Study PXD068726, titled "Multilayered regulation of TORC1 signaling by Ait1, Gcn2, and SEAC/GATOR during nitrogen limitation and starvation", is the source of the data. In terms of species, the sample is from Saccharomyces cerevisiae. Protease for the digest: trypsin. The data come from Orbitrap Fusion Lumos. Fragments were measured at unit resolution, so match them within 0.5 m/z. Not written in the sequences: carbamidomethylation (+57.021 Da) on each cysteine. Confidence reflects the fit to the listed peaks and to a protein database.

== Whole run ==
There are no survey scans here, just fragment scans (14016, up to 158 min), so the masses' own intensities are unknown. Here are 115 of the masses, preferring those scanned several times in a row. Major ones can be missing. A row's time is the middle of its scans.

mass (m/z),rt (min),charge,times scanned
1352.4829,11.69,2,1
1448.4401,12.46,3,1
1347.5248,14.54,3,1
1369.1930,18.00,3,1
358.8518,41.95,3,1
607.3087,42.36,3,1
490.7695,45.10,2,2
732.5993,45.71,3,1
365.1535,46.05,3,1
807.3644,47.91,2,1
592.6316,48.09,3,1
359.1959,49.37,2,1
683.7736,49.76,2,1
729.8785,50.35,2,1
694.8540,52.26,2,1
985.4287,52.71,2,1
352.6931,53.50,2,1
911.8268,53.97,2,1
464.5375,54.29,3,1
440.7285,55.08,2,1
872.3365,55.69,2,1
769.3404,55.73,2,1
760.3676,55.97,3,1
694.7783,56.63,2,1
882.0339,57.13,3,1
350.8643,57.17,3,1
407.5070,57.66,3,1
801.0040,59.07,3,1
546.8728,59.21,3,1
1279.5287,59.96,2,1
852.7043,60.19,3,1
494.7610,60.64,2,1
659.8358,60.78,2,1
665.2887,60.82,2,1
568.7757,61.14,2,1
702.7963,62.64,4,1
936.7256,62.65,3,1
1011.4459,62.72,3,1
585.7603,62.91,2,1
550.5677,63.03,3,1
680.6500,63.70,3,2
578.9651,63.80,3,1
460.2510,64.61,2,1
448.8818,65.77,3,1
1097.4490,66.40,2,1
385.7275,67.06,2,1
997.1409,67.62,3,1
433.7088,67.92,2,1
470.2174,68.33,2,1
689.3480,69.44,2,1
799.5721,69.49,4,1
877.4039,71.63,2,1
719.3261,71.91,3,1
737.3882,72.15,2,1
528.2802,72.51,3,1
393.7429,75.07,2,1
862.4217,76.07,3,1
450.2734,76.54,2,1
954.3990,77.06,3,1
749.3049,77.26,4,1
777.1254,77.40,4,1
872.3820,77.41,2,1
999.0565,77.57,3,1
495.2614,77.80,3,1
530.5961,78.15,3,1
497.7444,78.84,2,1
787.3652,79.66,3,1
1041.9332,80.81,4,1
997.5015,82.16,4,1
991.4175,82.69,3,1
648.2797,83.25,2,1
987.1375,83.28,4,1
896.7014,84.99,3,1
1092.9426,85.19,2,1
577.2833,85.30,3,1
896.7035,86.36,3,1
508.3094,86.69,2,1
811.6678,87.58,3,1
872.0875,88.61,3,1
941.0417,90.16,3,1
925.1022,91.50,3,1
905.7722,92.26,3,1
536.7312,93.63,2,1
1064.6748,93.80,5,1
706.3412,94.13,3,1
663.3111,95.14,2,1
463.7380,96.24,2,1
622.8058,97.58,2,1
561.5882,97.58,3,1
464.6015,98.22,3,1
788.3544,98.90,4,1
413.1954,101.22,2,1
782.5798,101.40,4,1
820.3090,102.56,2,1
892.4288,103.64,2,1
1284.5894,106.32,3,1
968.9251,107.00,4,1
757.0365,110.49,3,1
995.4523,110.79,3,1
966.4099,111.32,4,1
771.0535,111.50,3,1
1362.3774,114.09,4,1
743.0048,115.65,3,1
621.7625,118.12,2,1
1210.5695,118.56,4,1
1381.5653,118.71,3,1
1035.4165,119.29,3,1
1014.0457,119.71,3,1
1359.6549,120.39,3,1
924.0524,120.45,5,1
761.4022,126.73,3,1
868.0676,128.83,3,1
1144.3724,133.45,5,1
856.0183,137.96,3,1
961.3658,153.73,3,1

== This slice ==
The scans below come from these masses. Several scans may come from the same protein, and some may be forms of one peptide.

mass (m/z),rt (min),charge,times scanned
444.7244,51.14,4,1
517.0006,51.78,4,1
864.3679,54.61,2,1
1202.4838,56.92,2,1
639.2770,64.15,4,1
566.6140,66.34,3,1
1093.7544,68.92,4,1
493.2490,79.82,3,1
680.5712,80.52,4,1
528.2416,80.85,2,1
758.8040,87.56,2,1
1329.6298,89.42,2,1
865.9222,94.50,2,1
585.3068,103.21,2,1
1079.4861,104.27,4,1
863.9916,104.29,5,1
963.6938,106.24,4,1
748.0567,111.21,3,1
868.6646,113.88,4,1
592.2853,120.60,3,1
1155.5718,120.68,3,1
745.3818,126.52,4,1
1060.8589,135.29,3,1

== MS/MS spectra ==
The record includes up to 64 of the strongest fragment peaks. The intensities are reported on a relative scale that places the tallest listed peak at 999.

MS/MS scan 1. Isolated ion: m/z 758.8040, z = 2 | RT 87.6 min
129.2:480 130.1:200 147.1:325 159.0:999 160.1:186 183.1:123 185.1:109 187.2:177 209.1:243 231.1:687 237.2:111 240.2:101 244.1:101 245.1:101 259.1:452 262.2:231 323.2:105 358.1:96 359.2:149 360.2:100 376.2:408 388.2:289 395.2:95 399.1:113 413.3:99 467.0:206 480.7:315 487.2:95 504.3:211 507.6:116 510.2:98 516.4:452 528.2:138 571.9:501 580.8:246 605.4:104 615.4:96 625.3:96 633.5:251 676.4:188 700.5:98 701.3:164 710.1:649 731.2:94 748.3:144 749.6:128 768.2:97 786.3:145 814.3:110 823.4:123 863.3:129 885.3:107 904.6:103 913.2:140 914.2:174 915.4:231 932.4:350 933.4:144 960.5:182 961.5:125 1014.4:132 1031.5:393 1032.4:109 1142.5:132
Match: [-17.0265]-QFEVS[+79.9663]DDEKNDK
Assignment confidence: 99%
Source protein: Transcription regulatory protein SNF2 (SNF2, P22082)
Fragment matches:
- y1-H2O, 129.2
- y1, 147.1
- a2, 231.1
- y2-H2O, 244.1
- y2-NH3, 245.1
- b2, 259.1
- y2, 262.2
- y3-NH3, 359.2
- y3, 376.2
- b3, 388.2
- b4, 487.2
- y4, 504.3
- y5-H2O, 615.4
- y5, 633.5
- precursor-H3PO4++, 710.1
- y6, 748.3
- b7-H3PO4, 786.3
- y7, 863.3
- b8-H3PO4, 915.4
- y8-H3PO4, 932.4
- y8-H3PO4 iso1, 933.4
- y9-H3PO4, 1031.5
- y9-H3PO4 iso1, 1032.4

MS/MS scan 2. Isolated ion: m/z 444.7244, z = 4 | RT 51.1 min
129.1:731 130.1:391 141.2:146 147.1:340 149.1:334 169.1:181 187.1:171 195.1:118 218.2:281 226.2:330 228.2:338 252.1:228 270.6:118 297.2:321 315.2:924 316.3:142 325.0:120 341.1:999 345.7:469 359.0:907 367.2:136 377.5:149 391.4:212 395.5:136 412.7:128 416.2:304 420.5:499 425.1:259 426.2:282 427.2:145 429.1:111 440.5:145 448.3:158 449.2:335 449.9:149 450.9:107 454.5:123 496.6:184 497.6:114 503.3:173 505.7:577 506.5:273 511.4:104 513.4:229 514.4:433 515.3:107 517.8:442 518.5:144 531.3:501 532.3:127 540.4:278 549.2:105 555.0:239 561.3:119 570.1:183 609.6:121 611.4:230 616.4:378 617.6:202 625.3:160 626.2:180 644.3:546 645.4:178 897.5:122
Match: RAS[+79.9663]FSLHNDKPQPAK
Assignment confidence: 95%
Source protein: MAP-homologous protein 1 (MHP1, P43638)
Fragment matches:
- a1 or y1-H2O, 129.1
- y1, 147.1
- b3-H3PO4++, 149.1
- y2, 218.2
- b2, 228.2
- b3-H3PO4 or y3-H2O, 297.2
- y3, 315.2
- y9+++, 345.7
- a3, 367.2
- b7-H3PO4++, 391.4
- precursor-H3PO4++++, 420.5
- y4-NH3, 426.2
- b8-H3PO4++, 448.3
- y8++, 449.2
- b9-H3PO4++, 505.7
- y9++, 517.8
- b5-H3PO4, 531.3
- b5-H3PO4 iso1, 532.3
- y5, 540.4
- b9++, 555.0
- b10-H3PO4++, 570.1
- b6-H3PO4, 644.3
- b6-H3PO4 iso1, 645.4
- y8, 897.5

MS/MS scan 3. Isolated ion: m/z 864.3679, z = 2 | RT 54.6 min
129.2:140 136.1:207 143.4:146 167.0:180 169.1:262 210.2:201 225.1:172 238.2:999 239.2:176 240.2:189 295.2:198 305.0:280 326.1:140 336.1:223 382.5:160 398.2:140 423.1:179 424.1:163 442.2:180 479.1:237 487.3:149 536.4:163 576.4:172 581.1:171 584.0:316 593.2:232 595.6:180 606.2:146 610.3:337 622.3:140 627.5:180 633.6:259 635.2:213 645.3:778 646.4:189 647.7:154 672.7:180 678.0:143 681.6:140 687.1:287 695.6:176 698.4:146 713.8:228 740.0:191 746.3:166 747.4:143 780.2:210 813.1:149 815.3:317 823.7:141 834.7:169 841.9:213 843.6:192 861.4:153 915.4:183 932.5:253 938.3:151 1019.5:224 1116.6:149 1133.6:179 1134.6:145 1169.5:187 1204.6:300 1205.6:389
Match: STS[+79.9663]PAANSADTPNETGK
Assignment confidence: 55%
Lower-ranked matches: S[+79.9663]TSPAANSADTPNETGK [30%]; ST[+79.9663]SPAANSADTPNETGK [10%]
Too few site-determining ions to place the modification firmly.
Source protein: Actin-related protein 4 (ARP4, P80428)
Fragment matches, assuming the first:
- y3, 305.0
- y6, 645.3
- y6 iso1, 646.4
- y14++, 687.1
- b8-H3PO4, 698.4
- y7, 746.3
- precursor-H3PO4++, 815.3
- y8, 861.4
- y9-NH3, 915.4
- y9, 932.5
- y10, 1019.5
- y11, 1133.6
- y11 iso1, 1134.6
- y12, 1204.6

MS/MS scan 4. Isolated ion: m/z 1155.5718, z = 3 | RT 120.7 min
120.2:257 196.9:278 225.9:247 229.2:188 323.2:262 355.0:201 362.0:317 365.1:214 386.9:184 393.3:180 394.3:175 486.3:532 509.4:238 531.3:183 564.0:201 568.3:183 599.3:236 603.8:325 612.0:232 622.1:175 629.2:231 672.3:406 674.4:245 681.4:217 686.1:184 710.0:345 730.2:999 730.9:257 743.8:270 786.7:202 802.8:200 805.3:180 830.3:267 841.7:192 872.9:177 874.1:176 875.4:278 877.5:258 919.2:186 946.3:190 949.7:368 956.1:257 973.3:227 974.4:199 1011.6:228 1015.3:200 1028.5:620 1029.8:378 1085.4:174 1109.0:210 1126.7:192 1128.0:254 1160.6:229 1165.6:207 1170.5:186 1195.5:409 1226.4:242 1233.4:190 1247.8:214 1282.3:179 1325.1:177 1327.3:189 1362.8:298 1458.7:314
Match: ERTATISAES[+79.9663]PPPLQYNAPPSYNDTVVPLTR
Assignment confidence: 60%
Lower-ranked matches: ERTATIS[+79.9663]AESPPPLQYNAPPSYNDTVVPLTR [15%]
Too few site-determining ions to place the modification firmly.
Source protein: MAP-homologous protein 1 (MHP1, P43638), if the peptide is right
Fragment matches, assuming the first:
- b3, 386.9
- y7++, 393.3
- y4, 486.3
- y5-NH3, 568.3
- b6, 672.3
- y12++, 681.4
- y13++, 730.2
- b8, 830.3
- b10-H3PO4, 1028.5
- y10-NH3, 1160.6
- y21++, 1170.5
- b22++, 1226.4
- y13, 1458.7

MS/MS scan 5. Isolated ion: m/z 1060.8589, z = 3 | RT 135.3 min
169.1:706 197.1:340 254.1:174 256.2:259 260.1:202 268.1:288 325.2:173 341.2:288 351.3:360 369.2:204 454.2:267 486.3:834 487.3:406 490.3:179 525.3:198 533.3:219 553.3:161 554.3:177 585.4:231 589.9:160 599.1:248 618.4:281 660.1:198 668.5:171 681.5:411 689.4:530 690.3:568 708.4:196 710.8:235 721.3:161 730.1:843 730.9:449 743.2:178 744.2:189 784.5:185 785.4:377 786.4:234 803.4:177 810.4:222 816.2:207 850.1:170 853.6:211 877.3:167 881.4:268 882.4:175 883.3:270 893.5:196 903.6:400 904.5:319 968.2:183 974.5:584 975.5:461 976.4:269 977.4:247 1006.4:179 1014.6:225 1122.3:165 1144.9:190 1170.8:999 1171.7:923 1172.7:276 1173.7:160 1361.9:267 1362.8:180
Match: TATISAES[+79.9663]PPPLQYNAPPSYNDTVVPLTR selected as M+1
Assignment confidence: 30%
Lower-ranked matches: TATIS[+79.9663]AESPPPLQYNAPPSYNDTVVPLTR selected as M+1 [20%]; TAT[+79.9663]ISAESPPPLQYNAPPSYNDTVVPLTR selected as M+1 [20%]; T[+79.9663]ATISAESPPPLQYNAPPSYNDTVVPLTR selected as M+1 [15%]
Too few site-determining ions to place the modification firmly.
Source protein: MAP-homologous protein 1 (MHP1, P43638)
Fragment matches, assuming the first:
- b3-H2O, 256.2
- b4-H2O, 369.2
- y4, 486.3
- y5, 585.4
- y12++, 681.5
- y13++, 730.1
- b8-H3PO4, 743.2
- y7, 785.4
- y7 iso1, 786.4
- y17++, 968.2
- y9, 1014.6
- y12, 1361.9
- y12 iso1, 1362.8

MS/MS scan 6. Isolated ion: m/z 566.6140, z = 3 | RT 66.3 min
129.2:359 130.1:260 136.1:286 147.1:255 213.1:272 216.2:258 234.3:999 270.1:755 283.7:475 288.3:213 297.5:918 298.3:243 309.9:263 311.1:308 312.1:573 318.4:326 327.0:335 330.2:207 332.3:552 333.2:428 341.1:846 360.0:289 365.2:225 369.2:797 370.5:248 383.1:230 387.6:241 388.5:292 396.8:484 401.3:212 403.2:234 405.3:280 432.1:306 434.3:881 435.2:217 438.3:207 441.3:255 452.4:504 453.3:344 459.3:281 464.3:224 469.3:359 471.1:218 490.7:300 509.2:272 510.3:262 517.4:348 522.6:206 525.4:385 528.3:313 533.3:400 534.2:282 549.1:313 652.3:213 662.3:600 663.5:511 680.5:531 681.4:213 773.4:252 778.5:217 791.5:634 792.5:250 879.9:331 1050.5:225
Match: RIVT[+79.9663]NNEEEVTVSK
Assignment confidence: 99%
Source protein: MAP-homologous protein 1 (MHP1, P43638)
Fragment matches:
- a1 or y1-H2O, 129.2
- y1, 147.1
- y2-H2O, 216.2
- y2, 234.3
- b2, 270.1
- b5-H3PO4++, 283.7
- a3 or b6-H3PO4++, 341.1
- b3, 369.2
- b7-H3PO4++, 405.3
- y4, 434.3
- y4 iso1, 435.2
- y5, 533.3
- y6, 662.3
- b6, 778.5
- y7, 791.5
- y7 iso1, 792.5

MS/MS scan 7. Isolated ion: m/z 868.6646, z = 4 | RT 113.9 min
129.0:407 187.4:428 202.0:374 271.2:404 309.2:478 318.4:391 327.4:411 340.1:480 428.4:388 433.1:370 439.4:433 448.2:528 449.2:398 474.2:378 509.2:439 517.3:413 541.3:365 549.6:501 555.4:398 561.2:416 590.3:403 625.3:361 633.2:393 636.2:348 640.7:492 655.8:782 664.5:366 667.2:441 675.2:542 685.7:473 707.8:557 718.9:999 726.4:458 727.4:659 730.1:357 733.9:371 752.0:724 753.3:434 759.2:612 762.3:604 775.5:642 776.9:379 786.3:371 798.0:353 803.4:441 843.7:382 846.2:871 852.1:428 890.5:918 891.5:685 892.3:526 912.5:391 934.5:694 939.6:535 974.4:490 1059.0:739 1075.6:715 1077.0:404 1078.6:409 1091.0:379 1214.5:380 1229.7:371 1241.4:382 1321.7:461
Match: RNS[+79.9663]VSKPQNSEENASTSSINDANASELLGMLK
Assignment confidence: 55%
Lower-ranked matches: RNSVSKPQNS[+79.9663]EENASTSSINDANASELLGMLK [15%]; RNSVS[+79.9663]KPQNSEENASTSSINDANASELLGMLK [10%]
Too few site-determining ions to place the modification firmly.
Source protein: m7GpppN-mRNA hydrolase (DCP2, P53550), if the peptide is right
Fragment matches, assuming the first:
- a1 or y1-H2O, 129.0
- b2, 271.2
- b3-H3PO4, 340.1
- y4, 448.2
- y5, 561.2
- b12++, 718.9
- y7, 803.4
- y8, 890.5
- y10, 1075.6

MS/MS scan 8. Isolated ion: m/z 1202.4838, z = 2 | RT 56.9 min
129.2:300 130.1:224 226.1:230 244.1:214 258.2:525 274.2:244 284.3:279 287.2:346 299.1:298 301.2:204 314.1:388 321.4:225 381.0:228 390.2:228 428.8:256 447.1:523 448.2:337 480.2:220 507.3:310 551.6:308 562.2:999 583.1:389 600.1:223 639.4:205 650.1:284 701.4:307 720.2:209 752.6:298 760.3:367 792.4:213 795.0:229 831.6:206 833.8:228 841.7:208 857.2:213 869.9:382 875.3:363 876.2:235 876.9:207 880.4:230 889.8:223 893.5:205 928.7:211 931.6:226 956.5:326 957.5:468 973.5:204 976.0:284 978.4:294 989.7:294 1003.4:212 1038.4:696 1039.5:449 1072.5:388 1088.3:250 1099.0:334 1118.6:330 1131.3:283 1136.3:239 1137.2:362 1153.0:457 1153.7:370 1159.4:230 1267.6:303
Match: TANANQTHSNIDYDT[+79.9663]DDGNEK selected as M+1
Assignment confidence: 98%
Source protein: Bud site selection protein 22 (BUD22, Q04347)
Fragment matches:
- y1-H2O, 129.2
- y2-H2O, 258.2
- b3, 287.2
- y3, 390.2
- y4, 447.1
- y5, 562.2
- b7, 701.4
- y7-H3PO4, 760.3
- y8-H3PO4, 875.3
- y8-H3PO4 iso1, 876.2
- y15-H2O++, 893.5
- y9-H3PO4, 1038.4
- y9, 1136.3
- precursor-H3PO4++, 1153.0
- b12, 1267.6

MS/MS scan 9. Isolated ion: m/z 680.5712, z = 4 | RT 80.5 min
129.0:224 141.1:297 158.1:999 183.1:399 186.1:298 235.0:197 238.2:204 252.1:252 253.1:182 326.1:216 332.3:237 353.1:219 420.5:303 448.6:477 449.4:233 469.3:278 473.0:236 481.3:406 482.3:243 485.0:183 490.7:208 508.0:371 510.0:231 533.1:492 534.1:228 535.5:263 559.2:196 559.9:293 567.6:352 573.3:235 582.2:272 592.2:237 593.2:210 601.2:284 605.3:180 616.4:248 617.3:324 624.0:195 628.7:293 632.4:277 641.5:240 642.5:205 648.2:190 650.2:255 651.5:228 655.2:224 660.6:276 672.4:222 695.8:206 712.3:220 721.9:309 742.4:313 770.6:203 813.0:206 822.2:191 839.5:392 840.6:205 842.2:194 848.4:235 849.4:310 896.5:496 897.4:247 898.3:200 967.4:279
Match: NAPLDSKDENFASVS[+79.9663]PAGPSSVHNAK
Assignment confidence: 75%
Lower-ranked matches: NAPLDSKDENFAS[+79.9663]VSPAGPSSVHNAK [20%]
Too few site-determining ions to place the modification firmly.
Source protein: Transcription regulatory protein SNF2 (SNF2, P22082)
Fragment matches, assuming the first:
- a2, 158.1
- b2, 186.1
- y3, 332.3
- y8++, 420.5
- y4, 469.3
- y11++, 533.1
- b11++ or y12++, 616.4
- y7, 742.4
- y8, 839.5
- y8 iso1, 840.6
- y9, 896.5
- y9 iso1, 897.4
- y10, 967.4

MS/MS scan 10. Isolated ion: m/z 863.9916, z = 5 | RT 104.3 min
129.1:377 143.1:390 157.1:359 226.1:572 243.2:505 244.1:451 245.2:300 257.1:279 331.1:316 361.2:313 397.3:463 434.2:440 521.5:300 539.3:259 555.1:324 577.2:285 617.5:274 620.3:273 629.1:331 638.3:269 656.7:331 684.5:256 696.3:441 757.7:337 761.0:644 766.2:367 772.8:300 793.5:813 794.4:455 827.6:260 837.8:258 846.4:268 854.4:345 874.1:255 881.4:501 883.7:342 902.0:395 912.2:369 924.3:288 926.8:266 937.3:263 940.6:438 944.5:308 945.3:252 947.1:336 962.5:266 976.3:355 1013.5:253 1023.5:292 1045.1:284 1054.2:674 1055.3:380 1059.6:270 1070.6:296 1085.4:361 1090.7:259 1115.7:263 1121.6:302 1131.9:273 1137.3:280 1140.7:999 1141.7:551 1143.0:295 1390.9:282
Match: STNQS[+79.9663]NENDQSSLSQHNEKPGSAQFEHIAEFPFDSTVK selected as M+1
Assignment confidence: 25%
Lower-ranked matches: S[+79.9663]TNQSNENDQSSLSQHNEKPGSAQFEHIAEFPFDSTVK selected as M+1 [15%]; ST[+79.9663]NQSNENDQSSLSQHNEKPGSAQFEHIAEFPFDSTVK selected as M+1 [15%]; STNQSNENDQS[+79.9663]SLSQHNEKPGSAQFEHIAEFPFDSTVK selected as M+1 [10%]
Too few site-determining ions to place the modification firmly.
Source protein: Sodium/potassium exporting P-type ATPase 1 (ENA1, P13587) (or a close relative), if the peptide is right
Fragment matches, assuming the first:
- y1-H2O, 129.1
- y7++, 397.3
- y4, 434.2
- y6, 696.3
- y7, 793.5
- y7 iso1, 794.4
- b8-H2O, 937.3
- y8, 940.6
- y25+++, 944.5
- y19-H2O++, 1045.1
- y19++, 1054.2
- b28+++, 1059.6
- b9, 1070.6
- y10, 1140.7
- y10 iso1, 1141.7
- y12, 1390.9

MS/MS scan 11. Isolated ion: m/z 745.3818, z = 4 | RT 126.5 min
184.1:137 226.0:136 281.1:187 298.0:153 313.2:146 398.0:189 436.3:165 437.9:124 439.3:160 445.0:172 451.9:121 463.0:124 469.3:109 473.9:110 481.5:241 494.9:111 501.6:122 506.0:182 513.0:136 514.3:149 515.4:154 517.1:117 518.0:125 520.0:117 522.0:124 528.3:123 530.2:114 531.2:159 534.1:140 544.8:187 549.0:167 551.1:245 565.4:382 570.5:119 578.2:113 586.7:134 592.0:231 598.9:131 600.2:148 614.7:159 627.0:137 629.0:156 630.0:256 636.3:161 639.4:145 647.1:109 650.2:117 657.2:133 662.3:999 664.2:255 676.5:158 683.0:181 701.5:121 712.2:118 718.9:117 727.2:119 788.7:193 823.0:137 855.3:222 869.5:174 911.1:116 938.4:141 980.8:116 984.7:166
Match: KDS[+79.9663]PSFLPGQQRPTIIS[+79.9663]PPILTPGGSK
Assignment confidence: 30%
Source protein: CRE-binding bZIP protein SKO1 (SKO1, Q02100), if the peptide is right
Fragment matches:
- b2-H2O, 226.0
- y5, 445.0
- y6-H2O, 528.3
- b12-H3PO4++, 662.3
- b7, 855.3
- y9, 869.5

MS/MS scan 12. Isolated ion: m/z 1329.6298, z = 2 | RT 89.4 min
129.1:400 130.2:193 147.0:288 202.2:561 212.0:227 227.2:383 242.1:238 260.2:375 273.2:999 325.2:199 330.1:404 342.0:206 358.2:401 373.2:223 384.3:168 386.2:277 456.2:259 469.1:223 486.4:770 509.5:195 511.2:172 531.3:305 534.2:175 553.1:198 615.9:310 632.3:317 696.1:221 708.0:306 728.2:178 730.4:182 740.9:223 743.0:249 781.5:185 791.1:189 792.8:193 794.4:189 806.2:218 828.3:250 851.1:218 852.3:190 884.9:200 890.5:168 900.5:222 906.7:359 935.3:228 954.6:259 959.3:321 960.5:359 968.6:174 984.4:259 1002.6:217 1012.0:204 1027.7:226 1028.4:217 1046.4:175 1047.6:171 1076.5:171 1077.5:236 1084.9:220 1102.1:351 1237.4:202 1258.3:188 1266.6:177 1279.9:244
Match: SNAIGAQTQSNKET[+79.9663]TSDNEDLLIK selected as M+1
Assignment confidence: 35%
Lower-ranked matches: SNAIGAQTQSNKETT[+79.9663]SDNEDLLIK selected as M+1 [25%]; SNAIGAQTQSNKETTS[+79.9663]DNEDLLIK selected as M+1 [15%]; SNAIGAQTQS[+79.9663]NKETTSDNEDLLIK selected as M+1 [15%]
Too few site-determining ions to place the modification firmly.
Source protein: Bud site selection protein 22 (BUD22, Q04347)
Fragment matches, assuming the first:
- y1-H2O, 129.1
- y1, 147.0
- b2, 202.2
- y2-H2O, 242.1
- y2, 260.2
- b3, 273.2
- a4, 358.2
- y3, 373.2
- b4, 386.2
- y4, 486.4
- y6, 730.4
- y8, 959.3
- y9, 1046.4

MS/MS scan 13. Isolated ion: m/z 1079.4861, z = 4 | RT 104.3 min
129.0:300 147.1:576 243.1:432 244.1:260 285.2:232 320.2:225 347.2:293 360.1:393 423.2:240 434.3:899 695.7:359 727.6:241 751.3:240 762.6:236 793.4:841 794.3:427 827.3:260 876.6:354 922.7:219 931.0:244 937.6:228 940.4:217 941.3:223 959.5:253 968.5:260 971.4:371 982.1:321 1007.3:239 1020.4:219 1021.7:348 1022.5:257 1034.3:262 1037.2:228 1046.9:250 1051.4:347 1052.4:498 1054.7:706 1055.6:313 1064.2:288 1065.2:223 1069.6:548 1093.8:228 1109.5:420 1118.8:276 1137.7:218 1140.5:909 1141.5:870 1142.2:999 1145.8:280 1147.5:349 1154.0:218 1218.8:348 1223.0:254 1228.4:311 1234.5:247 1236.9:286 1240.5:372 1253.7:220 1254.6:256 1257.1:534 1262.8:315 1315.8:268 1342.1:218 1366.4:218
Match: STNQSNENDQSSLSQHNEKPGS[+79.9663]AQFEHIAEFPFDSTVK
Assignment confidence: 35%
Lower-ranked matches: ST[+79.9663]NQSNENDQSSLSQHNEKPGSAQFEHIAEFPFDSTVK [10%]; STNQS[+79.9663]NENDQSSLSQHNEKPGSAQFEHIAEFPFDSTVK [10%]; S[+79.9663]TNQSNENDQSSLSQHNEKPGSAQFEHIAEFPFDSTVK [10%]
Too few site-determining ions to place the modification firmly.
Source protein: Sodium/potassium exporting P-type ATPase 1 (ENA1, P13587) (or a close relative), if the peptide is right
Fragment matches, assuming the first:
- y1-H2O, 129.0
- y1, 147.1
- b3-H2O, 285.2
- y3, 347.2
- y4, 434.3
- y7, 793.4
- y7 iso1, 794.3
- y8, 940.4
- b27+++, 1021.7
- precursor-H3PO4++++, 1054.7
- y9, 1069.6
- y29+++, 1109.5
- y10, 1140.5
- b21++, 1142.2
- y11, 1253.7

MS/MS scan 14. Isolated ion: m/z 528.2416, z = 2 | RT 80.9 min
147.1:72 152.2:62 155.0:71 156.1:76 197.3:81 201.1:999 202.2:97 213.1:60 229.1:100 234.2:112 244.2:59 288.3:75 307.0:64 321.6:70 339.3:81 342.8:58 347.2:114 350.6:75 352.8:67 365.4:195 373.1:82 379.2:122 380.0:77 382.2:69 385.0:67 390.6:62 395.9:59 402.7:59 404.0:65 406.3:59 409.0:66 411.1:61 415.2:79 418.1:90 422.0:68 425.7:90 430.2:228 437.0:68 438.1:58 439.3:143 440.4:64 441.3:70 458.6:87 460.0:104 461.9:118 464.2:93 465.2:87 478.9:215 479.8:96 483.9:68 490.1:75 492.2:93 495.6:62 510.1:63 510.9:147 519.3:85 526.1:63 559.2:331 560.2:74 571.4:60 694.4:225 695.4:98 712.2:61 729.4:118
Match: DIST[+79.9663]PDLSK
Assignment confidence: 55%
Lower-ranked matches: DIS[+79.9663]TPDLSK [40%]
Too few site-determining ions to place the modification firmly.
Source protein: Phospholipid-transporting ATPase DNF2 (DNF2, Q12675)
Fragment matches, assuming the first:
- y1, 147.1
- a2, 201.1
- b2, 229.1
- y2, 234.2
- y3, 347.2
- y7-H3PO4++, 365.4
- precursor-H2O++, 519.3
- y5, 559.2
- y5 iso1, 560.2
- y7-H3PO4, 729.4

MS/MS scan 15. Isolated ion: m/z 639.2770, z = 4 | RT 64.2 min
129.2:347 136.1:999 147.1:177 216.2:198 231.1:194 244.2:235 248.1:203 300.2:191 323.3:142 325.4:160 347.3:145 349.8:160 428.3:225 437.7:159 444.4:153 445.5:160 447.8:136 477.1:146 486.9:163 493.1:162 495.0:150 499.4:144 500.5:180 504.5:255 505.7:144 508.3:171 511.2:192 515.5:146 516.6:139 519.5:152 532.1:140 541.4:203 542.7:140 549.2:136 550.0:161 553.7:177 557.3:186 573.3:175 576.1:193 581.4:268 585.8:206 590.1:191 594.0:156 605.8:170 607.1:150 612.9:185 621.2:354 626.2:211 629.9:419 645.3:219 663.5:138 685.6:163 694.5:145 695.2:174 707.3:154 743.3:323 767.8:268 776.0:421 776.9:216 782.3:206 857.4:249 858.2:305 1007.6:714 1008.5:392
Match: SKTES[+79.9663]EVYYENHPQSYYHGR
Assignment confidence: 45%
Lower-ranked matches: SKT[+79.9663]ESEVYYENHPQSYYHGR [40%]; S[+79.9663]KTESEVYYENHPQSYYHGR [10%]
Too few site-determining ions to place the modification firmly.
Source protein: MAP-homologous protein 1 (MHP1, P43638)
Fragment matches, assuming the first:
- Imm-Y, 136.1
- b2, 216.2
- b3-NH3, 300.2
- y4, 532.1
- y10++, 629.9
- y11++, 694.5
- y5, 695.2
- b7-H3PO4, 743.3
- y12++, 776.0
- y6, 782.3
- y13++, 857.4
- y8, 1007.6
- y8 iso1, 1008.5

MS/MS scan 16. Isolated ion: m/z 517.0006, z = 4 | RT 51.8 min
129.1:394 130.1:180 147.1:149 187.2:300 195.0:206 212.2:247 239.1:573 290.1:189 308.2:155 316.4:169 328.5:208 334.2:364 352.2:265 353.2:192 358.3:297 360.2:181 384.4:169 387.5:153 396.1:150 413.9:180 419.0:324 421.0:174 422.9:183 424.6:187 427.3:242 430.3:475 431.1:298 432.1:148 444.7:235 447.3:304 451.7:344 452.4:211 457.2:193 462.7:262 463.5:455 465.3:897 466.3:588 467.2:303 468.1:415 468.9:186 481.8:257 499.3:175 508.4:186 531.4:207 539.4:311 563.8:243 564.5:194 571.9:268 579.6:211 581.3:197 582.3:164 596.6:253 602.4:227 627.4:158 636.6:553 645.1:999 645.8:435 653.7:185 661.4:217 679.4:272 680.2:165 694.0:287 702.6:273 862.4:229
Match: HTILVDPNNRQHDS[+79.9663]PNK
Assignment confidence: 99%
Source protein: Pheromone-processing carboxypeptidase KEX1 (KEX1, P09620)
Fragment matches:
- y1-H2O, 129.1
- y1, 147.1
- b2, 239.1
- b3-H2O, 334.2
- b3, 352.2
- y3, 358.3
- y4-H3PO4, 427.3
- b11+++ or y11-H3PO4+++, 430.3
- b4-H2O, 447.3
- b4, 465.3
- y8++, 531.4
- y9-H3PO4++ or y14-H3PO4+++, 539.4
- b10-H2O++ or y14+++, 571.9
- b6-H2O, 661.4
- b6, 679.4
- y11++, 694.0

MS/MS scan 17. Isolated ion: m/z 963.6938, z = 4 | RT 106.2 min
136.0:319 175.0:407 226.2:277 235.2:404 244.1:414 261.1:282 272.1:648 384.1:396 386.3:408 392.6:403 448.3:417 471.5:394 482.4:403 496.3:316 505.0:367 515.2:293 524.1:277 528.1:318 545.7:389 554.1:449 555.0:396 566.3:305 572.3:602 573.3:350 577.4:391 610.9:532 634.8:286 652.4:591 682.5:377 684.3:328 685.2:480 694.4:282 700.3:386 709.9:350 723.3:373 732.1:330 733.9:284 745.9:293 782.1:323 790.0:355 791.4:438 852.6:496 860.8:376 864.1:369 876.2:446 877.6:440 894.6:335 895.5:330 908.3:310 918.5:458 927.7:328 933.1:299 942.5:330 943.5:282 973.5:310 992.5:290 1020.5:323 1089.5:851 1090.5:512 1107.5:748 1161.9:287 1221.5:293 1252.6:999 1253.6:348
Match: HPTSTQNQNVLLNEQFS[+79.9663]PNNQQYFQNQGENPR
Assignment confidence: 98%
Source protein: Serine/threonine-protein kinase ATG1 (ATG1, P53104)
Fragment matches:
- Imm-Y, 136.0
- y1, 175.0
- b2, 235.2
- y2, 272.1
- y3, 386.3
- b9++, 505.0
- y4, 515.2
- b5, 524.1
- y5, 572.3
- b11++, 610.9
- b6, 652.4
- y6, 700.3
- b8, 894.6
- y8, 942.5
- y9, 1089.5
- y9 iso1, 1090.5
- b10, 1107.5
- y10, 1252.6
- y10 iso1, 1253.6

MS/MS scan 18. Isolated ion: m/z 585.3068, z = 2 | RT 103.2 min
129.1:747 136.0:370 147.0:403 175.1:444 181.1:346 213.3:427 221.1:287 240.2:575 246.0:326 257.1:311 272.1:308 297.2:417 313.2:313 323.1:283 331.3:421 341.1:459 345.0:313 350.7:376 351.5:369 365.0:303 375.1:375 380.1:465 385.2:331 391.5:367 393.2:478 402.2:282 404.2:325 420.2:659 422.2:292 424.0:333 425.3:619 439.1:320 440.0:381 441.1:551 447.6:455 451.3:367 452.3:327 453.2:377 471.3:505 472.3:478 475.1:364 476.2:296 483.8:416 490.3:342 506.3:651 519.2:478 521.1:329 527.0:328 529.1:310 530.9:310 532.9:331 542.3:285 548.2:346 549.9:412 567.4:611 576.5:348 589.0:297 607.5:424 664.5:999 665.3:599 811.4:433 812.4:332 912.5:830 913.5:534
Match: EQTFGTLFAR
Assignment confidence: 99%
Source protein: 1,3-beta-glucan synthase component FKS1 (FKS1, P38631) (or a close relative)
Fragment matches:
- y1, 175.1
- y2, 246.0
- y3, 393.2
- b4 or y4, 506.3
- precursor-H2O++, 576.5
- y5, 607.5
- y6, 664.5
- y7, 811.4
- y8, 912.5
- y8 iso1, 913.5

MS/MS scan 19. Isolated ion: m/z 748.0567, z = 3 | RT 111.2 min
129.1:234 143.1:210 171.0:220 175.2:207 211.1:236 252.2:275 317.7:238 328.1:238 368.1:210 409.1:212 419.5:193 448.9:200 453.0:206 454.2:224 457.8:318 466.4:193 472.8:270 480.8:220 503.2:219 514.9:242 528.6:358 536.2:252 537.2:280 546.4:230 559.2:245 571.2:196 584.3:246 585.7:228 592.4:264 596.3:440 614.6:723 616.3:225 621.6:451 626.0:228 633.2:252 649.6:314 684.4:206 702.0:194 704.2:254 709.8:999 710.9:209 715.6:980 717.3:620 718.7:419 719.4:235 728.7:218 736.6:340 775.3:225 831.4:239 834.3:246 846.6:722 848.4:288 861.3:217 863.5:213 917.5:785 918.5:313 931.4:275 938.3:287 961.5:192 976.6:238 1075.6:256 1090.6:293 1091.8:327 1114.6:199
Match: ARAS[+79.9663]LDLPGINHAETLLSQR
Assignment confidence: 99%
Source protein: Phospholipid-transporting ATPase DNF2 (DNF2, Q12675)
Fragment matches:
- y1, 175.2
- b2-NH3, 211.1
- y4++, 252.2
- b4-H3PO4, 368.1
- b8++, 453.0
- b4 or b13+++, 466.4
- y4, 503.2
- b6-H3PO4, 596.3
- b12-H3PO4++, 614.6
- y5, 616.3
- precursor-H3PO4+++, 715.6
- y6, 717.3
- y13++, 718.7
- y14++, 775.3
- y7, 846.6
- b9-H3PO4, 863.5
- y8, 917.5
- y8 iso1, 918.5
- b9, 961.5
- b10-H3PO4, 976.6
- b11-H3PO4, 1090.6

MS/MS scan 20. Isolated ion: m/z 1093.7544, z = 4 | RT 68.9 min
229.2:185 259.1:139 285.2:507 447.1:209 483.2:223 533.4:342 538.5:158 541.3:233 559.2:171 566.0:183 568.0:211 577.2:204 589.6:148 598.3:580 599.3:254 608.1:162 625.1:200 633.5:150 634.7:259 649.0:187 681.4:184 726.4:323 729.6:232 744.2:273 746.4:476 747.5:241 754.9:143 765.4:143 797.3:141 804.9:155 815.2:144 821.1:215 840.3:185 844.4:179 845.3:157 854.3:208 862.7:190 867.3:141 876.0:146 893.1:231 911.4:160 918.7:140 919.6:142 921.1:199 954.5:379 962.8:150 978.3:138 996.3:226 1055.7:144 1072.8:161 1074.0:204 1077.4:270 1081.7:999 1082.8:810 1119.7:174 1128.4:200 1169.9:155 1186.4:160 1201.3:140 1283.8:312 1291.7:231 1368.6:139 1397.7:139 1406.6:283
Match: RQPTDQNNQSNLNGGNNTQQPGTNSHYNNTN[+0.9840]TDNVSGLTR
Assignment confidence: 20%
Lower-ranked matches: RQPTDQNNQSNLN[+0.9840]GGNNTQQPGTNSHYNNTNTDNVSGLTR [15%]; RQPTDQNNQSNLNGGNNTQQPGTNSHYN[+0.9840]NTNTDNVSGLTR [15%]; RQPTDQNNQSNLNGGNNTQQPGTNSHYNNTNTDN[+0.9840]VSGLTR [10%]
Too few site-determining ions to place the modification firmly.
Source protein: Transcription regulatory protein SNF2 (SNF2, P22082), if the peptide is right
Fragment matches, assuming the first:
- y2-NH3, 259.1
- b2, 285.2
- b4, 483.2
- y5, 533.4
- b5, 598.3
- b5 iso1, 599.3
- b6, 726.4
- y7, 746.4
- y7 iso1, 747.5
- b7, 840.3
- y8-NH3, 844.4
- b8, 954.5
- y10, 1077.4
- y20++, 1081.7
- b11, 1283.8
- y13, 1406.6

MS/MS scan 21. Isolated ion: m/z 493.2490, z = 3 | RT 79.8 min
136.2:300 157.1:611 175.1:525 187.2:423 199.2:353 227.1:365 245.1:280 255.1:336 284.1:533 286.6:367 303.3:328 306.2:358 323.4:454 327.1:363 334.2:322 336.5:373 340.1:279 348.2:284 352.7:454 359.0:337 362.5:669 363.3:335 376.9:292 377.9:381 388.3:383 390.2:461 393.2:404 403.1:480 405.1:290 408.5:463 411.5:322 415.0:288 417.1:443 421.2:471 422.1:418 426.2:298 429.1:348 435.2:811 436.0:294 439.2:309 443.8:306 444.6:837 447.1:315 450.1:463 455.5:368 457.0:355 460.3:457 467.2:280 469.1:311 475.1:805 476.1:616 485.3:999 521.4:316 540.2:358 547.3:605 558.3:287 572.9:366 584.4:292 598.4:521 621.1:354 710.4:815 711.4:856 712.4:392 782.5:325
Match: SDNQNHALIFYR
Assignment confidence: 80%
Source protein: 1,3-beta-glucan synthase component FKS1 (FKS1, P38631) (or a close relative), if the peptide is right
Fragment matches:
- Imm-Y, 136.2
- y1 or a2, 175.1
- b6-H2O++ or b6-NH3++, 340.1
- y10+++, 426.2
- y7++, 460.3
- y3-H2O, 467.2
- y3, 485.3
- y4, 598.4
- y5, 711.4
- y5 iso1, 712.4
- y6, 782.5

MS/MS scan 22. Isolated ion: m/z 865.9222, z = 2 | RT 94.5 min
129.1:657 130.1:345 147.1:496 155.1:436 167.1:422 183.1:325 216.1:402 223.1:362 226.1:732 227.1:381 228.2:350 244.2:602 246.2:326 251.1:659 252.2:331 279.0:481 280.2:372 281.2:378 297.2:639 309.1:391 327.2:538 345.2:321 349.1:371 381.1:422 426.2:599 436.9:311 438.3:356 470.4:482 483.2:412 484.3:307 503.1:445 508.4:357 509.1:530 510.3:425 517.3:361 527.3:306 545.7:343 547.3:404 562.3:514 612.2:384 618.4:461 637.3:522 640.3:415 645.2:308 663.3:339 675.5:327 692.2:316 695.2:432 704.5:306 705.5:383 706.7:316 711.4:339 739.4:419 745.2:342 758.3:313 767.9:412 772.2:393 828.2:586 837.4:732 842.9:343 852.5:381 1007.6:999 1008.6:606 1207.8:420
Match: S[+79.9663]INETVGLSSTTNTVK
Assignment confidence: 98%
Source protein: m7GpppN-mRNA hydrolase (DCP2, P53550)
Fragment matches:
- y1-H2O, 129.1
- y1, 147.1
- b2-H3PO4, 183.1
- y2, 246.2
- b2, 281.2
- b3-H3PO4, 297.2
- b4-H3PO4, 426.2
- b5-H3PO4, 527.3
- y5, 562.3
- y6, 663.3
- y8, 837.4
- y10, 1007.6
- y10 iso1, 1008.6
- y12, 1207.8

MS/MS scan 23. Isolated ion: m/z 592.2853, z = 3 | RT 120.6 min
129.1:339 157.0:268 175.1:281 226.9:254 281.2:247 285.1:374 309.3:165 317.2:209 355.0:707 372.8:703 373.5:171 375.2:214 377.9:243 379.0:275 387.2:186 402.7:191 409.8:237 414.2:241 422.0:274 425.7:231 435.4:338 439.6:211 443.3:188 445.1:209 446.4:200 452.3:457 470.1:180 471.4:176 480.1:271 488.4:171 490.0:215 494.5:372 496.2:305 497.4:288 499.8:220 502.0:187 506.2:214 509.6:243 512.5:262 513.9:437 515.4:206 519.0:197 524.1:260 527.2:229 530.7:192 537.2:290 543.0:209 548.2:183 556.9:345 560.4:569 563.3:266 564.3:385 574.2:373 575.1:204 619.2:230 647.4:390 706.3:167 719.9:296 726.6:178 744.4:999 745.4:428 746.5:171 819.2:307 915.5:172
Match: RLS[+79.9663]IS[+79.9663]SLNPSNALSR
Assignment confidence: 45%
Lower-ranked matches: RLS[+79.9663]ISS[+79.9663]LNPSNALSR [35%]; RLSIS[+79.9663]S[+79.9663]LNPSNALSR [15%]
Too few site-determining ions to place the modification firmly.
Source protein: Serine/threonine-protein kinase ATG1 (ATG1, P53104)
Fragment matches, assuming the first:
- a1, 129.1
- y1, 175.1
- b4-H3PO4++, 226.9
- y7++, 372.8
- y3, 375.2
- b6++, 402.7
- y4, 446.4
- b4-H3PO4, 452.3
- y5, 560.4
- y11-H3PO4++ or b9++, 564.3
- b5-H3PO4, 619.2
- y6, 647.4
- b6-H3PO4, 706.3
- y7, 744.4
- y7 iso1, 745.4

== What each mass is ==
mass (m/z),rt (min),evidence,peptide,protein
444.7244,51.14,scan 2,RAS[+79.9663]FSLHNDKPQPAK,MHP1
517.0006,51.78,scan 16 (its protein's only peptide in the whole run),HTILVDPNNRQHDS[+79.9663]PNK,KEX1 (rests on one peptide)
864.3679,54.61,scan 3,STS[+79.9663]PAANSADTPNETGK (site uncertain),ARP4
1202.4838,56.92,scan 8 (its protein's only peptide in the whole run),TANANQTHSNIDYDT[+79.9663]DDGNEK selected as M+1,BUD22 (rests on one peptide)
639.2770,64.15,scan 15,SKTES[+79.9663]EVYYENHPQSYYHGR (site uncertain),MHP1
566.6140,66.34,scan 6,RIVT[+79.9663]NNEEEVTVSK,MHP1
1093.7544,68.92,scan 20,RQPTDQNNQSNLNGGNNTQQPGTNSHYNNTN[+0.9840]TDNVSGLTR (only a guess),"SNF2, if the peptide is right"
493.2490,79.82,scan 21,SDNQNHALIFYR (uncertain),"FKS1 (or a close relative), if the peptide is right"
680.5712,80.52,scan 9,NAPLDSKDENFASVS[+79.9663]PAGPSSVHNAK (site uncertain),SNF2
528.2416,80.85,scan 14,DIST[+79.9663]PDLSK (site uncertain),DNF2
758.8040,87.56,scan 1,[-17.0265]-QFEVS[+79.9663]DDEKNDK,SNF2
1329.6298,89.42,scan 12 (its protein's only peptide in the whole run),SNAIGAQTQSNKET[+79.9663]TSDNEDLLIK selected as M+1 (site uncertain),BUD22 (rests on one peptide)
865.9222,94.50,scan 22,S[+79.9663]INETVGLSSTTNTVK,DCP2
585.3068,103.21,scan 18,EQTFGTLFAR,FKS1 (or a close relative)
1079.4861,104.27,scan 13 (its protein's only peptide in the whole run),STNQSNENDQSSLSQHNEKPGS[+79.9663]AQFEHIAEFPFDSTVK (only a guess),"ENA1 (or a close relative), if the peptide is right (rests on one peptide)"
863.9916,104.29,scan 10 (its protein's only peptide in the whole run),STNQS[+79.9663]NENDQSSLSQHNEKPGSAQFEHIAEFPFDSTVK selected as M+1 (only a guess),"ENA1 (or a close relative), if the peptide is right (rests on one peptide)"
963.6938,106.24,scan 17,HPTSTQNQNVLLNEQFS[+79.9663]PNNQQYFQNQGENPR,ATG1
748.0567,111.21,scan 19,ARAS[+79.9663]LDLPGINHAETLLSQR,DNF2
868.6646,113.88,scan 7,RNS[+79.9663]VSKPQNSEENASTSSINDANASELLGMLK (uncertain),"DCP2, if the peptide is right"
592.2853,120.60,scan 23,RLS[+79.9663]IS[+79.9663]SLNPSNALSR (site uncertain),ATG1
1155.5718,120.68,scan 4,ERTATISAES[+79.9663]PPPLQYNAPPSYNDTVVPLTR (uncertain),"MHP1, if the peptide is right"
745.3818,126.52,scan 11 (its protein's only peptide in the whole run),KDS[+79.9663]PSFLPGQQRPTIIS[+79.9663]PPILTPGGSK (only a guess),"SKO1, if the peptide is right (rests on one peptide)"
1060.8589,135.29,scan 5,TATISAES[+79.9663]PPPLQYNAPPSYNDTVVPLTR selected as M+1 (site uncertain),MHP1

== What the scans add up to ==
- Scans 1 and 9: 2 peptides of Transcription regulatory protein SNF2 (SNF2, P22082). These scans cover residues 344-369 and 1371-1382 of its 1703 residues. Scan 20 may belong here too.
- Scans 2, 5, 6 and 15: 4 peptides of MAP-homologous protein 1 (MHP1, P43638). These scans cover residues 191-239, 307-321 and 574-587 of its 1398 residues. Scan 4 may belong here too.
- Scans 8 and 12: 2 peptides of Bud site selection protein 22 (BUD22, Q04347). These scans cover residues 243-263 and 270-293 of its 519 residues.
- Scans 14 and 19: 2 peptides of Phospholipid-transporting ATPase DNF2 (DNF2, Q12675). These scans cover residues 67-75 and 1589-1608 of its 1612 residues.
- Scans 17 and 23: 2 peptides of Serine/threonine-protein kinase ATG1 (ATG1, P53104). These scans cover residues 458-489 and 513-527 of its 897 residues.